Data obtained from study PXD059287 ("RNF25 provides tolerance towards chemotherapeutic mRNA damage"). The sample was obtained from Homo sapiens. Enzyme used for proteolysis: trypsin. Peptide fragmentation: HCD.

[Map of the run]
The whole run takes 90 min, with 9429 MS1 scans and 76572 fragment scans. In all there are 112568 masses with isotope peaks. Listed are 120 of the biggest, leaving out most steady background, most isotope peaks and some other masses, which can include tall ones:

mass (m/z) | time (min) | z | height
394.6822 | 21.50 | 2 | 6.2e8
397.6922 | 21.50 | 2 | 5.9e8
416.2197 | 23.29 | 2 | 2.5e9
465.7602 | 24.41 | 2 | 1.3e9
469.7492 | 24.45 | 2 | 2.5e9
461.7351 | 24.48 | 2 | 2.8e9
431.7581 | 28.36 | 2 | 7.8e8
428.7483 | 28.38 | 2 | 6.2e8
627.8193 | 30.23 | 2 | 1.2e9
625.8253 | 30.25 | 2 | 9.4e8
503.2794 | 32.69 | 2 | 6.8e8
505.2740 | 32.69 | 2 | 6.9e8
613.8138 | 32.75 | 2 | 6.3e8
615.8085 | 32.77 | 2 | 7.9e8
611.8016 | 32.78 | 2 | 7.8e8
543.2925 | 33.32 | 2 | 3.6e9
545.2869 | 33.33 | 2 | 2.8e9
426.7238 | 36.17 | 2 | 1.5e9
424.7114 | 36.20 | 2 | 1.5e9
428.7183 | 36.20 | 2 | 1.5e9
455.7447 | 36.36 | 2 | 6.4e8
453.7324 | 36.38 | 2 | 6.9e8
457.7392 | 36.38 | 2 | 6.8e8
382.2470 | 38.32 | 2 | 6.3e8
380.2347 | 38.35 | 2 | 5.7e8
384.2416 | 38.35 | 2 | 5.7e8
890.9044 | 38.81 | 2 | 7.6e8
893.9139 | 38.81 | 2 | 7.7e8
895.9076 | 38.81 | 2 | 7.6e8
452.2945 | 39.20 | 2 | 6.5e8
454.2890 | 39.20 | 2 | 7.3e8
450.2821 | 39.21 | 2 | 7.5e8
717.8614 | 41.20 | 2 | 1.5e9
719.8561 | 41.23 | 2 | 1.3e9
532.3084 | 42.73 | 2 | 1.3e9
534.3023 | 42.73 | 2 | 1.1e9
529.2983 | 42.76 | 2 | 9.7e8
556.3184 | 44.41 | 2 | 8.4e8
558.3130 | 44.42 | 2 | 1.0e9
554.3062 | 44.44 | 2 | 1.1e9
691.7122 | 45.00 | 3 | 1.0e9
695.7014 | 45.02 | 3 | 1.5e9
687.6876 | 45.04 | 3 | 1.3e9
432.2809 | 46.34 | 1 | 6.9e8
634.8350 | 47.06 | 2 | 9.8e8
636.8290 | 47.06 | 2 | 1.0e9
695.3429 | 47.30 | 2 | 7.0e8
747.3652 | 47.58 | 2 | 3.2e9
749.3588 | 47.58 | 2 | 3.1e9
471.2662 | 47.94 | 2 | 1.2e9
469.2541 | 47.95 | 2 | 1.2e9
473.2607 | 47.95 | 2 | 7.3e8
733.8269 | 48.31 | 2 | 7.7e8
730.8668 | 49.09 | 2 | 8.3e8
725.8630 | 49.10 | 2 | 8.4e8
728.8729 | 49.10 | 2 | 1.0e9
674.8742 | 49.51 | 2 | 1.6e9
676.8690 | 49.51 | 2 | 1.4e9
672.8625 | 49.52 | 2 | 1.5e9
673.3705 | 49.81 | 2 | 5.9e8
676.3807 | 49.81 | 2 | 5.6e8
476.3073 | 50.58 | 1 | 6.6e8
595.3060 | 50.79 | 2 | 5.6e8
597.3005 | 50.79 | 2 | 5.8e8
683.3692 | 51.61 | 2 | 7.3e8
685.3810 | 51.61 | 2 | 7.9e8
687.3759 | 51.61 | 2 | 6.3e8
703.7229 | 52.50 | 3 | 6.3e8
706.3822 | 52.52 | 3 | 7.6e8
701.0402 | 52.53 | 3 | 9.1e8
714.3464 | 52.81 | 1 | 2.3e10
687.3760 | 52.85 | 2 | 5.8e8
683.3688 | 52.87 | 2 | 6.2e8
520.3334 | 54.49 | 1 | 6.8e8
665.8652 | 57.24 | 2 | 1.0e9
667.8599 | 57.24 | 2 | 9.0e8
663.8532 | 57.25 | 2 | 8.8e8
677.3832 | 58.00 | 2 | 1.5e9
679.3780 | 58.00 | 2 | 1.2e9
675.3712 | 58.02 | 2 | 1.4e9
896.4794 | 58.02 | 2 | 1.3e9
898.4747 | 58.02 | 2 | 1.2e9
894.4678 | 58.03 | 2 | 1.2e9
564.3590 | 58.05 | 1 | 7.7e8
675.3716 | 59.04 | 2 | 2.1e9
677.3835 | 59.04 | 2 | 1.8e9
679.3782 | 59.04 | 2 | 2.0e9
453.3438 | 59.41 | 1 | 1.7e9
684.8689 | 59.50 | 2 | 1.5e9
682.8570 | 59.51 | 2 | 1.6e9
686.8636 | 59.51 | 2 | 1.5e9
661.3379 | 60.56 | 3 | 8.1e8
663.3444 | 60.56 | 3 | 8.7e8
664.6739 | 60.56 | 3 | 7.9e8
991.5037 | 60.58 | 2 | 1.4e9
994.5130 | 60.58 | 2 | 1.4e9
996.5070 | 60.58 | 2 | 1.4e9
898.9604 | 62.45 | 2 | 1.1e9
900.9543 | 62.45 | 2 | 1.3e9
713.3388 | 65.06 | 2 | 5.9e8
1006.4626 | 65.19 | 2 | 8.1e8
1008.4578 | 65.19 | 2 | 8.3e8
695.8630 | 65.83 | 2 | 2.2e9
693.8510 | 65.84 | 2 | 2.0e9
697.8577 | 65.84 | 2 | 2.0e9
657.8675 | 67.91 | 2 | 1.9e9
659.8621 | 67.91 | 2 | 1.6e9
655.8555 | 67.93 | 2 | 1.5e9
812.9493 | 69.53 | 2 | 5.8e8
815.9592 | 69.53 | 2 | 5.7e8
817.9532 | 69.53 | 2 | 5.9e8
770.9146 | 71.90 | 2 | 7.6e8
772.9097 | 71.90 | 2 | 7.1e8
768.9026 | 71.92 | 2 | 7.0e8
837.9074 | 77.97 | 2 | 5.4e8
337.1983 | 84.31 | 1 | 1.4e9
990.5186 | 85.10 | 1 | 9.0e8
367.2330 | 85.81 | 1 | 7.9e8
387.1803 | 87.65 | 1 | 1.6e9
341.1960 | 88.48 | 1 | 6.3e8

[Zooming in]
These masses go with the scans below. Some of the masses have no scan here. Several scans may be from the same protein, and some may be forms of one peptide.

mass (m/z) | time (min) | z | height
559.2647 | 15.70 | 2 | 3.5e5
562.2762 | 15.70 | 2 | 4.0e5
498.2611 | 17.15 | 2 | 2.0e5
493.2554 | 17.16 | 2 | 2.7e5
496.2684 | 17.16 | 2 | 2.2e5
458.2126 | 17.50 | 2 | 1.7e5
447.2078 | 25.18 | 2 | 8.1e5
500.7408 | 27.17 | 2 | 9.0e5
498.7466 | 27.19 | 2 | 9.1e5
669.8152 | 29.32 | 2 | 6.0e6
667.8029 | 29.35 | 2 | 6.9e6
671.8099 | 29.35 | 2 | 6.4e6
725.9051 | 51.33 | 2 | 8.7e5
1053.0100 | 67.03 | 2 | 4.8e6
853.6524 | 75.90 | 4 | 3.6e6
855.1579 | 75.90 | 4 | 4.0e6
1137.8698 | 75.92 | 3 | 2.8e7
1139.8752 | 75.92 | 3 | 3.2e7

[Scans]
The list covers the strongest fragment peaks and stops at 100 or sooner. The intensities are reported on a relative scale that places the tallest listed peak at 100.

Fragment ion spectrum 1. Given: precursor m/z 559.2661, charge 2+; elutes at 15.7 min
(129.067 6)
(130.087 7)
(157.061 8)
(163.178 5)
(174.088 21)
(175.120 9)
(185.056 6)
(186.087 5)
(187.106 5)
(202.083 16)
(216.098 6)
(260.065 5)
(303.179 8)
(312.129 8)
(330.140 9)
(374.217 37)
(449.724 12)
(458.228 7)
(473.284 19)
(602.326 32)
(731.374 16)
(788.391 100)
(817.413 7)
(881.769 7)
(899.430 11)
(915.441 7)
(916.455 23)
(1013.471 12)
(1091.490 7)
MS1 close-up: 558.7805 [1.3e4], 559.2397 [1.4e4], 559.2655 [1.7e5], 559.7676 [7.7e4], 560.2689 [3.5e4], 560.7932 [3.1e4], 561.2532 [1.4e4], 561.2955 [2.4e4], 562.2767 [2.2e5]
Candidate: NSQGEEVAQR, probability 99%
Explained peaks:
a2	174.09
y1	175.12
b2-17	185.06
QG internal	186.09
b2	202.08
SQ internal	216.10
y2	303.18
b3-18	312.13
b3	330.14
y3	374.22
y8-18^2	449.72
y4	473.28
y5	602.33
y6	731.37
y7	788.39
y8-17	899.43
y8	916.46

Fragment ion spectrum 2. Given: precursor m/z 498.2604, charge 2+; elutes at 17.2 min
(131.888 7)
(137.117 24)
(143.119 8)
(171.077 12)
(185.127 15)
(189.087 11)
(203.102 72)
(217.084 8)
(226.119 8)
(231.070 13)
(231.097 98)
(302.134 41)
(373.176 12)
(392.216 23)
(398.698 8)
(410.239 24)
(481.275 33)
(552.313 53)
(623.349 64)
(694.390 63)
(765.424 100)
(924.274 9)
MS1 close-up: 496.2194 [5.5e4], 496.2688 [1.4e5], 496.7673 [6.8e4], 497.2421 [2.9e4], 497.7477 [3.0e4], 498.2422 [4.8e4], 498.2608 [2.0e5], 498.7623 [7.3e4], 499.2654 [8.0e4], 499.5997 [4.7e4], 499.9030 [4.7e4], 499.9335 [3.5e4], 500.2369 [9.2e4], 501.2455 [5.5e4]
Candidate: TEAAAAAPQR(+10), probability 99%
Explained peaks:
y1	185.13
a2	203.10
PQ internal	226.12
b2	231.10
b3	302.13
b4	373.18
y3	410.24
y4	481.28
y5	552.31
y6	623.35
y7	694.39
y8	765.42

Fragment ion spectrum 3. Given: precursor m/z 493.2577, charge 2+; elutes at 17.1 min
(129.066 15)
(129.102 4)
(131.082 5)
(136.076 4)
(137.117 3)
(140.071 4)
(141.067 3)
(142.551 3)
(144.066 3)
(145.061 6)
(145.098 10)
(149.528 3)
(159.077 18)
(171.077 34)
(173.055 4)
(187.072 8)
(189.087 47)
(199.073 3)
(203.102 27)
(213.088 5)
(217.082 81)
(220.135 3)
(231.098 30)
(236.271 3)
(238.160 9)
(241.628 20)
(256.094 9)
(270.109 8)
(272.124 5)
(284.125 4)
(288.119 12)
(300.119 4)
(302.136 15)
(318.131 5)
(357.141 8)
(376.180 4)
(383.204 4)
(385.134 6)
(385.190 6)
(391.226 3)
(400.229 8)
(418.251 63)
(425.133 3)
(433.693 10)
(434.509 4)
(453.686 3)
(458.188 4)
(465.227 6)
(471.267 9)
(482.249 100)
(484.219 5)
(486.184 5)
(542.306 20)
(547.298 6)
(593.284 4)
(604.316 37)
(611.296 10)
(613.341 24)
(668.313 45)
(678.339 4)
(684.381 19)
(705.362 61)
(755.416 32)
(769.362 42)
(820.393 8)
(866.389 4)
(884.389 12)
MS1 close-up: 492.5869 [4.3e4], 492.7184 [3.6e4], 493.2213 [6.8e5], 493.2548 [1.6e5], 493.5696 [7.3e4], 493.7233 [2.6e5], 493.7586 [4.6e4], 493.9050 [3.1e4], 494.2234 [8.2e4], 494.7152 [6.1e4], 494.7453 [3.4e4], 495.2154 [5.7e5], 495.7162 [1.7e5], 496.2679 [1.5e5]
Relative to scan 2, this peptide measures about 10.01 Da lighter. Recurring here: that scan's b2 and b3. Shifted by that mass: that scan's y3 to 400.23, y4 to 471.27, y5 to 542.31, y6 to 613.34, y7 to 684.38.
Candidate: TEAAAAAPQR, probability 99%
Explained peaks:
a2	203.10
b2-18	213.09
b2	231.10
b3-18	284.13
b3	302.14
y3-17	383.20
y3	400.23
y4	471.27
y5	542.31
y6	613.34
y7	684.38
y8	755.42

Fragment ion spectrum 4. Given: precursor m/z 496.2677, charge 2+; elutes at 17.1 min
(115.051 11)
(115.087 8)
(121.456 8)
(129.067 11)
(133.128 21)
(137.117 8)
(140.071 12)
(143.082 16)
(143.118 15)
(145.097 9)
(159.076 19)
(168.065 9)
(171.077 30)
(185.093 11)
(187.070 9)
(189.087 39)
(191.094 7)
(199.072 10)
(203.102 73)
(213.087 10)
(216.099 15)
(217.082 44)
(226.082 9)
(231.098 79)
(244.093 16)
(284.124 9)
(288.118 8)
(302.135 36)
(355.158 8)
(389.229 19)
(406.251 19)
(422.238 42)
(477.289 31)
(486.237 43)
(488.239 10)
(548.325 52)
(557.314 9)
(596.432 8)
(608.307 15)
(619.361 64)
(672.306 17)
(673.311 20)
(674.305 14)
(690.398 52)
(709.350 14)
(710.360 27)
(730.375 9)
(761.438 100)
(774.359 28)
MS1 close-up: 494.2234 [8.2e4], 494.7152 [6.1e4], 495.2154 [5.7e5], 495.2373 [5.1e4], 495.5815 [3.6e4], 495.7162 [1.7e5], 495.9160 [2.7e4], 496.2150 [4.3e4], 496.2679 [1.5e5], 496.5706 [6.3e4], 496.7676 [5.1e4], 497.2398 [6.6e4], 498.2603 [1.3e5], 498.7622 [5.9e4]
Compared with scan 3, this peptide measures about 6.02 Da heavier. Recurring here: scan 3's b2 and b3. Moved by the same mass: that scan's y3 to 406.25, y4 to 477.29, y5 to 548.33, y6 to 619.36, y7 to 690.40.
Candidate: TEAAAAAPQR(+6), probability 99%
Explained peaks:
AA-28 internal	115.09
AA internal	143.08
a2	203.10
b2-18	213.09
b2	231.10
b3-18	284.12
b3	302.14
b4-18	355.16
y3	406.25
y4	477.29
y5	548.33
y6	619.36
y7	690.40
y8	761.44

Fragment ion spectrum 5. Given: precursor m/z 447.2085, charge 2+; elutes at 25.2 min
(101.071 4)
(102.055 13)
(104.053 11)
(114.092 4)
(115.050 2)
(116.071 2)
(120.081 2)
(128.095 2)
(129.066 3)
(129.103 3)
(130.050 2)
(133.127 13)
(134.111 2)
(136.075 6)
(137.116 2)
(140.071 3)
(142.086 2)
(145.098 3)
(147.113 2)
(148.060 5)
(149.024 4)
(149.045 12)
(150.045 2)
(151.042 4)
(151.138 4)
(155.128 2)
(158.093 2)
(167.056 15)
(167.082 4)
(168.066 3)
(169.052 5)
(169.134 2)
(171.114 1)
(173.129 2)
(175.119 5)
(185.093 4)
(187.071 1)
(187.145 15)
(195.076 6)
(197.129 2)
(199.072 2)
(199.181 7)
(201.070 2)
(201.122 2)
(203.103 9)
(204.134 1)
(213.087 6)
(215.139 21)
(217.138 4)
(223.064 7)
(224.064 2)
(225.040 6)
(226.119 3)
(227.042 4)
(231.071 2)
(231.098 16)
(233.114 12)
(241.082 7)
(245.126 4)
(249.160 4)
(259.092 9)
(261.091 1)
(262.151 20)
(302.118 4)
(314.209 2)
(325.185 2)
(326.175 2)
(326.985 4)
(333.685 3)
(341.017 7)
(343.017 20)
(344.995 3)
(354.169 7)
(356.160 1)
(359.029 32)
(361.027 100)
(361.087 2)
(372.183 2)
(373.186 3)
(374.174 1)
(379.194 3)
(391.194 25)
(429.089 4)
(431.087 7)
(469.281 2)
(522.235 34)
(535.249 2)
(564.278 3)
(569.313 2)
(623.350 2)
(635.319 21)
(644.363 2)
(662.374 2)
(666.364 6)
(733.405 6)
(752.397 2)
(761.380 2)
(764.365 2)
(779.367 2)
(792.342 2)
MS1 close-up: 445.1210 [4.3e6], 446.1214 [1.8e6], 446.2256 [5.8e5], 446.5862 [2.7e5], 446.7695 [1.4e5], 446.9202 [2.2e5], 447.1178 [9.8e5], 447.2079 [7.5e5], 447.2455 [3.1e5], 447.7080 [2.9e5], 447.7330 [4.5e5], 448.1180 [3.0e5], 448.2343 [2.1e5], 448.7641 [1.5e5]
Candidate: EELMESR, probability 99%
Explained peaks:
a1	102.06
imm M	104.05
y1-17	158.09
y1	175.12
a2	231.10
b2-18	241.08
y2-17	245.13
b2	259.09
y2	262.15
b3-18	354.17
y3-18	373.19
ELM internal	374.17
y3	391.19
y4	522.24
y5	635.32
y6	764.37

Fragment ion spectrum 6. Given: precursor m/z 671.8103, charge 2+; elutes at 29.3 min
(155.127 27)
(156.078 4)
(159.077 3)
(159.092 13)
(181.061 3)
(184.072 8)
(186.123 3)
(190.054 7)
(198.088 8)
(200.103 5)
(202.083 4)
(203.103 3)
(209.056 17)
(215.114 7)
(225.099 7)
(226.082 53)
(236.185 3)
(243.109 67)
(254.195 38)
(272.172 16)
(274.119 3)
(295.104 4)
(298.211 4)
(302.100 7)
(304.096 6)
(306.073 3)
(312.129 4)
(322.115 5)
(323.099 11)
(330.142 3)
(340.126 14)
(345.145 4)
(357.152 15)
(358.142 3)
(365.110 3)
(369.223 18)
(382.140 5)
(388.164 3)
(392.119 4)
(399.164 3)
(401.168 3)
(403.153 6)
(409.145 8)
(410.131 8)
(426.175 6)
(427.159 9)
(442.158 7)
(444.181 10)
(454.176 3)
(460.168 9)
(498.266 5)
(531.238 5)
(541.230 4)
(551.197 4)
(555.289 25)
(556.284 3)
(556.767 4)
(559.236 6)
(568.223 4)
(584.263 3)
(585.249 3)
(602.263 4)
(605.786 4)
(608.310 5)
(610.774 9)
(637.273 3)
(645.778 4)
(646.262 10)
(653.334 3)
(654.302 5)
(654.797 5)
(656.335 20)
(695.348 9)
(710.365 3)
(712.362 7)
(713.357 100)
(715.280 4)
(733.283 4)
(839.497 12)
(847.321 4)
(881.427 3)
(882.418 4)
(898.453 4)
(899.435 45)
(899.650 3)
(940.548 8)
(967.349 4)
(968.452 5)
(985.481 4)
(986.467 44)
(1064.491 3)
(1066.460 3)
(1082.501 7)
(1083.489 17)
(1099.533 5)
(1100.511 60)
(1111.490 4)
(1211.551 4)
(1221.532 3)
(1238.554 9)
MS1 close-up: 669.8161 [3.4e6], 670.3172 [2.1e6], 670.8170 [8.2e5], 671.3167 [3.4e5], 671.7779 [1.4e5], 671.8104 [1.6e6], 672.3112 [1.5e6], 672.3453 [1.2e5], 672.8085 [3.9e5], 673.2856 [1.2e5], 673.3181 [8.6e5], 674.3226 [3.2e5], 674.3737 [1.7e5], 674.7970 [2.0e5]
Candidate: NQNSWGTGEDVK(+8), probability 99%
Explained peaks:
y1	155.13
GT internal	159.08
imm W	159.09
NS-18 internal	184.07
NS internal	202.08
a2	215.11
b2-18	225.10
b2-17	226.08
y2-18	236.19
b2	243.11
y2	254.20
SW internal	274.12
GED internal	302.10
QNS-18 internal	312.13
QNS internal	330.14
b3-17	340.13
b3	357.15
y3	369.22
NSW internal	388.16
GEDV internal	401.17
b4-18	426.18
b4-17	427.16
b4	444.18
y4	498.27
y5	555.29
y11-18^2	605.79
y6	656.34
y7-18	695.35
y7	713.36
y8-18	881.43
y8-17	882.42
y8	899.44
y9-18	968.45
y9	986.47
y10-18	1082.50
y10-17	1083.49
y10	1100.51
y11-17	1211.55

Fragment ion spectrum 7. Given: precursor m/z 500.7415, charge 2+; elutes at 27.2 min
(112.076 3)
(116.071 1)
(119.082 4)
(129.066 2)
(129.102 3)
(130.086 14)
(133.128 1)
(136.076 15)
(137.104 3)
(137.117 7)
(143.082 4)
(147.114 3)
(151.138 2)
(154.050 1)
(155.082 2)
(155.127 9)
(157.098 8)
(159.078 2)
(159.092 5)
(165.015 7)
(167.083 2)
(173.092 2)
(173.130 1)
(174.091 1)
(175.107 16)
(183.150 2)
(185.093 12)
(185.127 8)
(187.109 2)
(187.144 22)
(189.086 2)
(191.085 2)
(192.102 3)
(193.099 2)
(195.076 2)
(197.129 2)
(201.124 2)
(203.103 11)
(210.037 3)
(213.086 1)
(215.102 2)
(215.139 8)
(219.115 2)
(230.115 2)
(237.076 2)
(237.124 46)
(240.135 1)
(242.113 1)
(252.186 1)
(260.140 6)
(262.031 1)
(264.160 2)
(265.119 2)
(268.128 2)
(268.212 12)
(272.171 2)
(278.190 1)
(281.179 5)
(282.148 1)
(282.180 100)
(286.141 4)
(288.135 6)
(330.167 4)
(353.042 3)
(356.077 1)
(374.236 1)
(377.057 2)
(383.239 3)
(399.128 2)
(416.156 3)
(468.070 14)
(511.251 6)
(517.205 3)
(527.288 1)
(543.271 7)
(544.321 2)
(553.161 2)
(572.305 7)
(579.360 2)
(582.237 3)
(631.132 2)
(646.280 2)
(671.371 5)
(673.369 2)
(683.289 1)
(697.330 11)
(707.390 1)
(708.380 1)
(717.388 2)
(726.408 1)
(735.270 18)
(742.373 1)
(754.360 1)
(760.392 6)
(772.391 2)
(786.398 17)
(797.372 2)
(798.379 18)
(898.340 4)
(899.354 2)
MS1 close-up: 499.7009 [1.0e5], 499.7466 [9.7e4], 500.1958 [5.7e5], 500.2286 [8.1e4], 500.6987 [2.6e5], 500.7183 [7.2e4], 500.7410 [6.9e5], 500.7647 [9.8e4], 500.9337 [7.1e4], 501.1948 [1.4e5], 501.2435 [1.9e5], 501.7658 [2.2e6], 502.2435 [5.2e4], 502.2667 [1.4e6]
Candidate: TTTWNDPR(+10), probability 99%
Explained peaks:
imm W	159.09
a2	175.11
b2-18	185.09
y1	185.13
b2	203.10
y2	282.18
b3-18	286.14
WND internal	416.16
y4	511.25
TWND internal	517.21
y5	697.33
y6	798.38

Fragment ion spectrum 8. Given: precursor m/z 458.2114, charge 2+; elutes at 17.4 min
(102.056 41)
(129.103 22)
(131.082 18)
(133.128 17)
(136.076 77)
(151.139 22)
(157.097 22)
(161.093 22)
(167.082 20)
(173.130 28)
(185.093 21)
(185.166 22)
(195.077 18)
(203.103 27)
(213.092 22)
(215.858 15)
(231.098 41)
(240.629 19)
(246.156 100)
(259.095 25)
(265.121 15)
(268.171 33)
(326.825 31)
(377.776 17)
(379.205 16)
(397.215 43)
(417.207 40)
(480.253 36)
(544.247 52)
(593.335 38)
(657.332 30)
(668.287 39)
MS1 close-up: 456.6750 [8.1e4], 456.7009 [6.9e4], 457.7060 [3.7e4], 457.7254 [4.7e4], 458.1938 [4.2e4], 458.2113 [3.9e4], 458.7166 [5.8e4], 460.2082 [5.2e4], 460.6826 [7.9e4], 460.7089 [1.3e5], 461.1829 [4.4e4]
Against scan 5, the neutral mass is about 22.01 Da heavier. The peaks in common include scan 5's b2. Shifted by that mass: scan 5's y4 to 544.25, y5 to 657.33.
Candidate: EELM(ox)ESR(+6), probability 99%
Explained peaks:
a1	102.06
a2	231.10
b2	259.10
y2	268.17
y3-18	379.21
y3	397.22
y4-64	480.25
y4	544.25
y5-64	593.34
y5	657.33

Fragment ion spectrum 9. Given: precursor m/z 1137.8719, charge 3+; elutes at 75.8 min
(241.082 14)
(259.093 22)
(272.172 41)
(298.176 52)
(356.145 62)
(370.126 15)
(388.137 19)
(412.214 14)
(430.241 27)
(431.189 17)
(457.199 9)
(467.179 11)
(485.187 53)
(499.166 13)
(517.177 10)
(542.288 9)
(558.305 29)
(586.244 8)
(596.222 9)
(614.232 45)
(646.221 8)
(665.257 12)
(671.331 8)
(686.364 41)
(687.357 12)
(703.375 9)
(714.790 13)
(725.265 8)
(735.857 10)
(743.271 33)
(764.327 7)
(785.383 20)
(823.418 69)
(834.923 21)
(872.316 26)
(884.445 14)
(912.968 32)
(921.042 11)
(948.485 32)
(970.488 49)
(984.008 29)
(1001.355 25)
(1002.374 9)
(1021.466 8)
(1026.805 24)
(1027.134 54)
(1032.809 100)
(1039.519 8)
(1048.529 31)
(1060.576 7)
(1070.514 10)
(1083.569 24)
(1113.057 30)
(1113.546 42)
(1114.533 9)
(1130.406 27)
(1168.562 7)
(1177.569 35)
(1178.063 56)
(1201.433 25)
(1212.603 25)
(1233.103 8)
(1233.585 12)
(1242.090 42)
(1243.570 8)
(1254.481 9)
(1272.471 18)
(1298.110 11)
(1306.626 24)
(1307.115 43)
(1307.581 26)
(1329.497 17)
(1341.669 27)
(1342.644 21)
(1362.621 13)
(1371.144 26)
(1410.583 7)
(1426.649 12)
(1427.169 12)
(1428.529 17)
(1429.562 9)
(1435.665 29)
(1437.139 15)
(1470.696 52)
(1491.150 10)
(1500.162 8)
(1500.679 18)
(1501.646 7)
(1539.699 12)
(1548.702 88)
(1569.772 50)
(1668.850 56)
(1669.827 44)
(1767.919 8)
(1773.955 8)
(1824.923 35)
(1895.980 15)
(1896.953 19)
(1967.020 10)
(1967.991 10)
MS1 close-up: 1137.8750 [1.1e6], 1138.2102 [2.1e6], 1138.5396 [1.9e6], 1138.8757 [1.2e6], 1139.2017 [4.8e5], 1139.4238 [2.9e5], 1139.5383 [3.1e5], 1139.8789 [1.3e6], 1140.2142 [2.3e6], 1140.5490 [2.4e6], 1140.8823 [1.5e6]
Candidate: TTIPEEEEEEEEAAGVVVEEELFHQQGTPR, probability 90%
Explained peaks:
EE-18 internal	241.08
EE internal	259.09
y2	272.17
b3-18	298.18
PEE internal	356.15
EEE-18 internal	370.13
EEE internal	388.14
y7^2	412.21
y4	430.24
PEEE internal	485.19
EEEE internal	517.18
b5	542.29
y5	558.31
PEEEE internal	614.23
b6	671.33
y6	686.36
y12^2	735.86
PEEEEE internal	743.27
y13^2	785.38
y7	823.42
y14^2	834.92
y15^2	884.45
y16^2	912.97
y17^2	948.49
y8	970.49
y18^2	984.01
y27^3	1032.81
y19-18^2	1039.52
y19^2	1048.53
y9	1083.57
y20^2	1113.06
y21-18^2	1168.56
y21^2	1177.57
y21^2+i	1178.06
y10	1212.60
y22-18^2	1233.10
y22-17^2	1233.59
y22^2	1242.09
y23-17^2	1298.11
y23^2	1306.63
y11	1341.67
y24-17^2	1362.62
y24^2	1371.14
y25-18^2	1426.65
y25^2	1435.67
y12	1470.70
y26-18^2	1491.15
y26^2	1500.16
y27-18^2	1539.70
y27^2	1548.70
y13	1569.77
y14	1668.85
y15	1767.92
y16	1824.92
y17	1895.98
y18	1967.02

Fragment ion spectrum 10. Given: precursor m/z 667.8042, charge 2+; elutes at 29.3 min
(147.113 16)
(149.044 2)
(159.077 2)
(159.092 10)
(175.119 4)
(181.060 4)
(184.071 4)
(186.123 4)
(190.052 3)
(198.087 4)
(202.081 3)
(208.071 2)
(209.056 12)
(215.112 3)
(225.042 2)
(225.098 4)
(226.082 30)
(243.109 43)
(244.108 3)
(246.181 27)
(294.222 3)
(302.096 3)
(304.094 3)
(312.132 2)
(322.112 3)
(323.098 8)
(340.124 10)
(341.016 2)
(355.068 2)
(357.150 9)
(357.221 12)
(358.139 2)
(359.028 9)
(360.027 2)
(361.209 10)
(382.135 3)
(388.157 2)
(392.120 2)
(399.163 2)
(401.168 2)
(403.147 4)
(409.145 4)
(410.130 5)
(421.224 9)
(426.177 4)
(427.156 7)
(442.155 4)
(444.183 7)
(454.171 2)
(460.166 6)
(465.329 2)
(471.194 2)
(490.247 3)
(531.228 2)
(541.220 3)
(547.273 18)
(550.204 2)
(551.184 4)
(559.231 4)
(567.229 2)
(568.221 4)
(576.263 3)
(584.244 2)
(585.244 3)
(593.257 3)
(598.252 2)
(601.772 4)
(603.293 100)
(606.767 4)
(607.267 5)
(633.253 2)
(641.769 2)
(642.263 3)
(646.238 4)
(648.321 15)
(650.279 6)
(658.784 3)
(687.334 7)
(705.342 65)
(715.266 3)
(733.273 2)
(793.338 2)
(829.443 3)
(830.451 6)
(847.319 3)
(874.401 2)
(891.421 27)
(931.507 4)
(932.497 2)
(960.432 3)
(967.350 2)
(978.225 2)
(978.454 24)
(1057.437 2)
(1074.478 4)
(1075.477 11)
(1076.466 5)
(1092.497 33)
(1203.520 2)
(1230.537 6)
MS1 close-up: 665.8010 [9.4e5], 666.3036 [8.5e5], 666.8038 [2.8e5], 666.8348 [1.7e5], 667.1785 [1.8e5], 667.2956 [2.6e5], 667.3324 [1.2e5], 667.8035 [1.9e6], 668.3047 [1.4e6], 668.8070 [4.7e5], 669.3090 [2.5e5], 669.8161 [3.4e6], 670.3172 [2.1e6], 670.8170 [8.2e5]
Relative to scan 6, this peptide measures about 8.01 Da lighter. Recurring here: scan 6's b2, b3 and b4. Shifted by that mass: scan 6's y1 to 147.11, y2 to 246.18, y3 to 361.21, y4 to 490.25, y5 to 547.27.
Candidate: NQNSWGTGEDVK, probability 99%
Explained peaks:
y1	147.11
GT internal	159.08
imm W	159.09
NS-18 internal	184.07
NS internal	202.08
a2	215.11
b2-18	225.10
b2-17	226.08
b2	243.11
WG internal	244.11
y2	246.18
GED internal	302.10
b3-17	340.12
b3	357.15
y3	361.21
GEDV internal	401.17
TGED internal	403.15
b4-18	426.18
b4-17	427.16
b4	444.18
y4	490.25
y5	547.27
y11-18^2	601.77
y6	648.32
y7-18	687.33
y7	705.34
y8-17	874.40
y8	891.42
y9	978.45
y10-18	1074.48
y10-17	1075.48
y10	1092.50
y11-17	1203.52

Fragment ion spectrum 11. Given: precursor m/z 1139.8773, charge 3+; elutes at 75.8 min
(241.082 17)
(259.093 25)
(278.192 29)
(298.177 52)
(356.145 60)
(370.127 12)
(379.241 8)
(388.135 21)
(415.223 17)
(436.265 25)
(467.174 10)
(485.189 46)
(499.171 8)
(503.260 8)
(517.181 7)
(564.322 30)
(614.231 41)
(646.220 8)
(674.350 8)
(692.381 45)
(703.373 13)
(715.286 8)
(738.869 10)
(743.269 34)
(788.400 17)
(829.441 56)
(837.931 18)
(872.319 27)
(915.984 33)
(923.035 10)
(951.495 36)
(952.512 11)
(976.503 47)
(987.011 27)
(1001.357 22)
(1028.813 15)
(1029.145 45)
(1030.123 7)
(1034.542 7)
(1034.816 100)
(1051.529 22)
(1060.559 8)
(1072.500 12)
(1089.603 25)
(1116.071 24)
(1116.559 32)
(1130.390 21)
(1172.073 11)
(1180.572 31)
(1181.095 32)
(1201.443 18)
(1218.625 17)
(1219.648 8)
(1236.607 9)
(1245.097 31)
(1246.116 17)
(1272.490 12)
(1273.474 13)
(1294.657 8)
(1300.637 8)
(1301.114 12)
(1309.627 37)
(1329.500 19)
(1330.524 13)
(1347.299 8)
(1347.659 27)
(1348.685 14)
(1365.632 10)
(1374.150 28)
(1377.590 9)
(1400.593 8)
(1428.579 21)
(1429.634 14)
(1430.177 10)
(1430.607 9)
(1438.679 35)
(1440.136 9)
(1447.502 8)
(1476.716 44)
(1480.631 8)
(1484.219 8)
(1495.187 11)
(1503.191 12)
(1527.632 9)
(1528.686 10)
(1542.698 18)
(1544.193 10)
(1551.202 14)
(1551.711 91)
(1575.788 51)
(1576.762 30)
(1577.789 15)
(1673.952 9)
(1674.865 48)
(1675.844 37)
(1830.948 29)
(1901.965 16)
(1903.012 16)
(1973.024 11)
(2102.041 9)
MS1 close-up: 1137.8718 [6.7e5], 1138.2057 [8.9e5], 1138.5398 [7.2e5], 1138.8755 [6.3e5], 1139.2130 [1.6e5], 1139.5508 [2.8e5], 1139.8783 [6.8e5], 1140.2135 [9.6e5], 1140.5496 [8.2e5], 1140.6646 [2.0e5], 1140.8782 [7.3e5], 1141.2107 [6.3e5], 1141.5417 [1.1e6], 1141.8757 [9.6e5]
Against scan 9, this peptide measures about 6.02 Da heavier. Shifted by that mass: scan 9's y2 to 278.19, y4 to 436.27, y5 to 564.32, y6 to 692.38, y7 to 829.44.
Candidate: TTIPEEEEEEEEAAGVVVEEELFHQQGTPR(+6), probability 99%
Explained peaks:
EE-18 internal	241.08
EE internal	259.09
y2	278.19
b3-18	298.18
PEE internal	356.15
EEE-18 internal	370.13
y3	379.24
EEE internal	388.14
y7^2	415.22
y4	436.27
PEEE internal	485.19
EEEE internal	517.18
y5	564.32
PEEEE internal	614.23
y11^2	674.35
y6	692.38
y12^2	738.87
y13^2	788.40
y7	829.44
y14^2	837.93
y16^2	915.98
y17^2	951.50
y8	976.50
y18^2	987.01
y27^3	1034.82
y19^2	1051.53
y28^3	1072.50
y9	1089.60
y20^2	1116.07
y21-17^2	1172.07
y21^2	1180.57
y10	1218.63
y22-17^2	1236.61
y22^2	1245.10
y23-18^2	1300.64
y23-17^2	1301.11
y23^2	1309.63
y11	1347.66
y24-17^2	1365.63
y24^2	1374.15
y25-18^2	1429.63
y25^2	1438.68
y12	1476.72
y26^2	1503.19
y27-18^2	1542.70
y27^2	1551.71
y13	1575.79
y14	1674.87
y16	1830.95
y17	1901.97
y18	1973.02
y19	2102.04

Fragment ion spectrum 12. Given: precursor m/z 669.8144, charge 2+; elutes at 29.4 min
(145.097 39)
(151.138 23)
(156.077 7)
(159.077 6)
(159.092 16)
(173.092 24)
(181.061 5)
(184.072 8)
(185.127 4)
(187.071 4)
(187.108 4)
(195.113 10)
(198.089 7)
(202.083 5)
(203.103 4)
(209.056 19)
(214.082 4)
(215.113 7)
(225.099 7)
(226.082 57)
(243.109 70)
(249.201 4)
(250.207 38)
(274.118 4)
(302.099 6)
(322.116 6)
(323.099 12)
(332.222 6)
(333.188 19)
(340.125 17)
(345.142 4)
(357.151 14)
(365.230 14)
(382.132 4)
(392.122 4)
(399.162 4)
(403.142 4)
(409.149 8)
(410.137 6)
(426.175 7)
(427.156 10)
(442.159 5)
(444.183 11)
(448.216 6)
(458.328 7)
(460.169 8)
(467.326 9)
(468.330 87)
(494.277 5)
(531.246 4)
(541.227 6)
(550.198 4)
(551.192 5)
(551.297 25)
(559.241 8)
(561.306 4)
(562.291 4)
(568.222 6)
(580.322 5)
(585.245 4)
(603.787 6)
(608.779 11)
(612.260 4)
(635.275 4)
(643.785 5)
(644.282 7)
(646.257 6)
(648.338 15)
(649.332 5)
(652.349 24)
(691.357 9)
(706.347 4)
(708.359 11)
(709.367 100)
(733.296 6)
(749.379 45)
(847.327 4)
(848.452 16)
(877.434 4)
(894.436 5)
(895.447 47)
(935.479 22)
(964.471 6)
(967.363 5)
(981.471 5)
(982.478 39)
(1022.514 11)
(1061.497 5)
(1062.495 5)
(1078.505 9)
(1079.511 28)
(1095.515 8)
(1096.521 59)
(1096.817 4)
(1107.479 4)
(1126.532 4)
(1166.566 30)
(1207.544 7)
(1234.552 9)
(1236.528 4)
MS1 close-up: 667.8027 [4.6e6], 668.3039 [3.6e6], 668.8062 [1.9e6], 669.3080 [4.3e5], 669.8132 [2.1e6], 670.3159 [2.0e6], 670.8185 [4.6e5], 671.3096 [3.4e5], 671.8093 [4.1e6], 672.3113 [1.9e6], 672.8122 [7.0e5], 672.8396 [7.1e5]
Against scan 10, this peptide measures about 4.02 Da heavier. Shared peaks include that scan's b2, b3 and b4. Moved by the same mass: scan 10's y1 to 151.14, y2 to 250.21, y3 to 365.23, y4 to 494.28, y5 to 551.30.
Candidate: NQNSWGTGEDVK(+4), probability 99%
Explained peaks:
y1	151.14
GT internal	159.08
imm W	159.09
NS-18 internal	184.07
GE internal	187.07
NS internal	202.08
a2	215.11
b2-18	225.10
b2-17	226.08
b2	243.11
y2	250.21
SW internal	274.12
GED internal	302.10
b3-17	340.13
GTGE internal	345.14
b3	357.15
y3	365.23
b4-18	426.18
b4-17	427.16
b4	444.18
y4	494.28
y5	551.30
y11-18^2	603.79
y6	652.35
y7-18	691.36
y7	709.37
y8-18	877.43
y8	895.45
y9-18	964.47
y9	982.48
y10-18	1078.51
y10	1096.52
y11-17	1207.54

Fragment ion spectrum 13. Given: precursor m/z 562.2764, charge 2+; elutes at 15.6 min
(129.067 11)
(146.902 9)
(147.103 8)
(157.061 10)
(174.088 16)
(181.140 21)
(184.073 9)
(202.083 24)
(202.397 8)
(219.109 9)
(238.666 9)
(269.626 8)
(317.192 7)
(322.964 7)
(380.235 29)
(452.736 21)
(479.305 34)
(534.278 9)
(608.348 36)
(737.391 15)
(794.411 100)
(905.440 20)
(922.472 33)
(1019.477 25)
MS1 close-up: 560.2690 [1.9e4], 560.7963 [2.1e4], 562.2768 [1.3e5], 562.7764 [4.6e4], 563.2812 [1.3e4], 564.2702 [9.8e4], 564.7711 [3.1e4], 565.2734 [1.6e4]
Compared with scan 1, the neutral mass is about 6.02 Da heavier. The peaks in common include that scan's b2. Shifted by that mass: scan 1's y1 to 181.14, y3 to 380.24, y4 to 479.31, y5 to 608.35, y6 to 737.39.
Candidate: NSQGEEVAQR(+6), probability 99%
Explained peaks:
a2	174.09
y1	181.14
b2-18	184.07
b2	202.08
y3	380.24
y8-18^2	452.74
y4	479.31
y5	608.35
y6	737.39
y7	794.41
y8-17	905.44
y8	922.47

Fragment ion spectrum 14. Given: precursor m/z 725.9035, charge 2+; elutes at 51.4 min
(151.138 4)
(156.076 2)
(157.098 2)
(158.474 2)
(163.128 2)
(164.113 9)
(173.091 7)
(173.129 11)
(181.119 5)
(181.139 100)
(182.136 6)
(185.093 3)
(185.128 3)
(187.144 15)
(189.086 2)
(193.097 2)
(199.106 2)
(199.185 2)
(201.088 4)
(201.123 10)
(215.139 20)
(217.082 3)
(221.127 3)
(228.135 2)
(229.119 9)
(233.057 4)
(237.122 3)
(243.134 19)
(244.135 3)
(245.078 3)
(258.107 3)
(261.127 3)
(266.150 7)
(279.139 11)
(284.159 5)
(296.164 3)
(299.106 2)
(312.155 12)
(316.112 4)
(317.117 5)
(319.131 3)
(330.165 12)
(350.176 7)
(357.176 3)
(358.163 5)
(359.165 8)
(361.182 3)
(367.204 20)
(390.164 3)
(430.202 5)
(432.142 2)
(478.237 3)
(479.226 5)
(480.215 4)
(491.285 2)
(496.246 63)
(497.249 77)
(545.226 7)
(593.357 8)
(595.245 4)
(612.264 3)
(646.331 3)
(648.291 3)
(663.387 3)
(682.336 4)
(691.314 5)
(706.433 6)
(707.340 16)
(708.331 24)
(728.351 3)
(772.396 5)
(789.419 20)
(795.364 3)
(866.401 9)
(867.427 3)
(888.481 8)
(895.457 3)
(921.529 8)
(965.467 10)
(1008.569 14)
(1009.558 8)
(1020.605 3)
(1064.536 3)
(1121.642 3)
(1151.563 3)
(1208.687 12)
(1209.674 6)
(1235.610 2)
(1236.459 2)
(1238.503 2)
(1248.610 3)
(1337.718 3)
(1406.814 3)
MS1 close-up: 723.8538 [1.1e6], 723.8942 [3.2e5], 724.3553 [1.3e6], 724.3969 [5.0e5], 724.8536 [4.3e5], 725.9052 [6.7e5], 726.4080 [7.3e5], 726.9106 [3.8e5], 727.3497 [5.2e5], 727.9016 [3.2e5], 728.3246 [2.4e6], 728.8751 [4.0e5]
Candidate: IESLSSQLSNLQK(+4), probability 99%
Explained peaks:
y1	151.14
a2	215.14
b2	243.13
b3-18	312.16
b3	330.17
y5	593.36
y6	706.43
b7-17	728.35
y8	921.53
y9	1008.57
y10	1121.64
y11	1208.69
y12	1337.72

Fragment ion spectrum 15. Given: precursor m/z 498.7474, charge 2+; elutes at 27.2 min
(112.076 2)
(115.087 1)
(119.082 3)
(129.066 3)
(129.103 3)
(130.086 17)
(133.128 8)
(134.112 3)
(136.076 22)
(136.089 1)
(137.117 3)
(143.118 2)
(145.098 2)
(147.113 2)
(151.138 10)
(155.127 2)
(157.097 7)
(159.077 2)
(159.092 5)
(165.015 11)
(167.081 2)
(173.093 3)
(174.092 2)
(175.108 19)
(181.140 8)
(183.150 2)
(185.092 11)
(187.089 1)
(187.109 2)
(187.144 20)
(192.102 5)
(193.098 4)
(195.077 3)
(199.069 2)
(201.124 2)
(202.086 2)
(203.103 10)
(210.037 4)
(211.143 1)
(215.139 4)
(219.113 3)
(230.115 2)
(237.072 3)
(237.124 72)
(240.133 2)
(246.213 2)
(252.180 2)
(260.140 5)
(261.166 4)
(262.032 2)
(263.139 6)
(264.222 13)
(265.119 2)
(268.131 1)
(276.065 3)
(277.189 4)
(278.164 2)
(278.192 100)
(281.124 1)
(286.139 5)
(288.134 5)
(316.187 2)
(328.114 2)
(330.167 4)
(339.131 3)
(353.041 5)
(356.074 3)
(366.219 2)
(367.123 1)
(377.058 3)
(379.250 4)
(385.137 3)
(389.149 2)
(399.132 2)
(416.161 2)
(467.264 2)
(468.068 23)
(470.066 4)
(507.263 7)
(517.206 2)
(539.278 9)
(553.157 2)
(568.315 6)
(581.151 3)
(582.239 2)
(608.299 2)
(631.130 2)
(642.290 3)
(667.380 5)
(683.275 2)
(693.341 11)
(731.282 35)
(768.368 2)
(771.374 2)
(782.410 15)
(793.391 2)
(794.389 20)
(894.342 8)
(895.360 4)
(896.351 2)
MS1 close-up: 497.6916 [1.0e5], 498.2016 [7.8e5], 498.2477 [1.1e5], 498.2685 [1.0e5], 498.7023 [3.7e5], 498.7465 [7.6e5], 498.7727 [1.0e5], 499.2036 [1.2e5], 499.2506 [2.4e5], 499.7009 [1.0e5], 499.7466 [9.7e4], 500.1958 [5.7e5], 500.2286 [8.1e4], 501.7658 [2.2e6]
Compared with scan 7, the neutral mass is about 3.99 Da lighter. Recurring here: scan 7's b2. Shifted by that mass: that scan's y1 to 181.14, y2 to 278.19, y4 to 507.26, y5 to 693.34, y6 to 794.39.
Candidate: TTTWNDPR(+6), probability 99%
Explained peaks:
imm W	159.09
a2	175.11
y1	181.14
b2-18	185.09
b2	203.10
y2-17	261.17
y2	278.19
b3-18	286.14
y4	507.26
TWND internal	517.21
y5	693.34
y6	794.39

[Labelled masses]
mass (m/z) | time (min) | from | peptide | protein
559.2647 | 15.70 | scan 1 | NSQGEEVAQR | LMNB1
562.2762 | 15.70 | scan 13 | NSQGEEVAQR(+6) | LMNB1
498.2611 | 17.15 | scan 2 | TEAAAAAPQR(+10) | BAG3
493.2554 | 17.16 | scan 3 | TEAAAAAPQR | BAG3
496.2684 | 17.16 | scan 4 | TEAAAAAPQR(+6) | BAG3
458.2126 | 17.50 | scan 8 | EELM(ox)ESR(+6) | LMNB1
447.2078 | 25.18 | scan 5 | EELMESR | LMNB1
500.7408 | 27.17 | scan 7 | TTTWNDPR(+10) | BAG3
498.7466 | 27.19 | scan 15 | TTTWNDPR(+6) | BAG3
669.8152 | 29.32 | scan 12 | NQNSWGTGEDVK(+4) | LMNB1
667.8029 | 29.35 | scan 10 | NQNSWGTGEDVK | LMNB1
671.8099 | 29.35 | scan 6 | NQNSWGTGEDVK(+8) | LMNB1
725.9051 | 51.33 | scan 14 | IESLSSQLSNLQK(+4) | LMNB1
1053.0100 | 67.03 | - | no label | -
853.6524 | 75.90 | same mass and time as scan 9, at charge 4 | TTIPEEEEEEEEAAGVVVEEELFHQQGTPR | LMNB1
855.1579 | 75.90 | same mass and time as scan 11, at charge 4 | TTIPEEEEEEEEAAGVVVEEELFHQQGTPR(+6) | LMNB1
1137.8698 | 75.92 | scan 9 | TTIPEEEEEEEEAAGVVVEEELFHQQGTPR | LMNB1
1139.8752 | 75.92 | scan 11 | TTIPEEEEEEEEAAGVVVEEELFHQQGTPR(+6) | LMNB1

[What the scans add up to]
- Scans 1, 5, 6, 8, 9, 10, 11, 12, 13 and 14: 5 peptides of Lamin-B1 (LMNB1, P20700). These scans cover residues 291-297, 300-312, 517-528, 533-542 and 548-577 of its 586 residues.
- Scans 2, 3, 4, 7 and 15: 2 peptides of BAG family molecular chaperone regulator 3 (BAG3, O95817). These scans cover residues 46-53 and 124-133 of its 575 residues.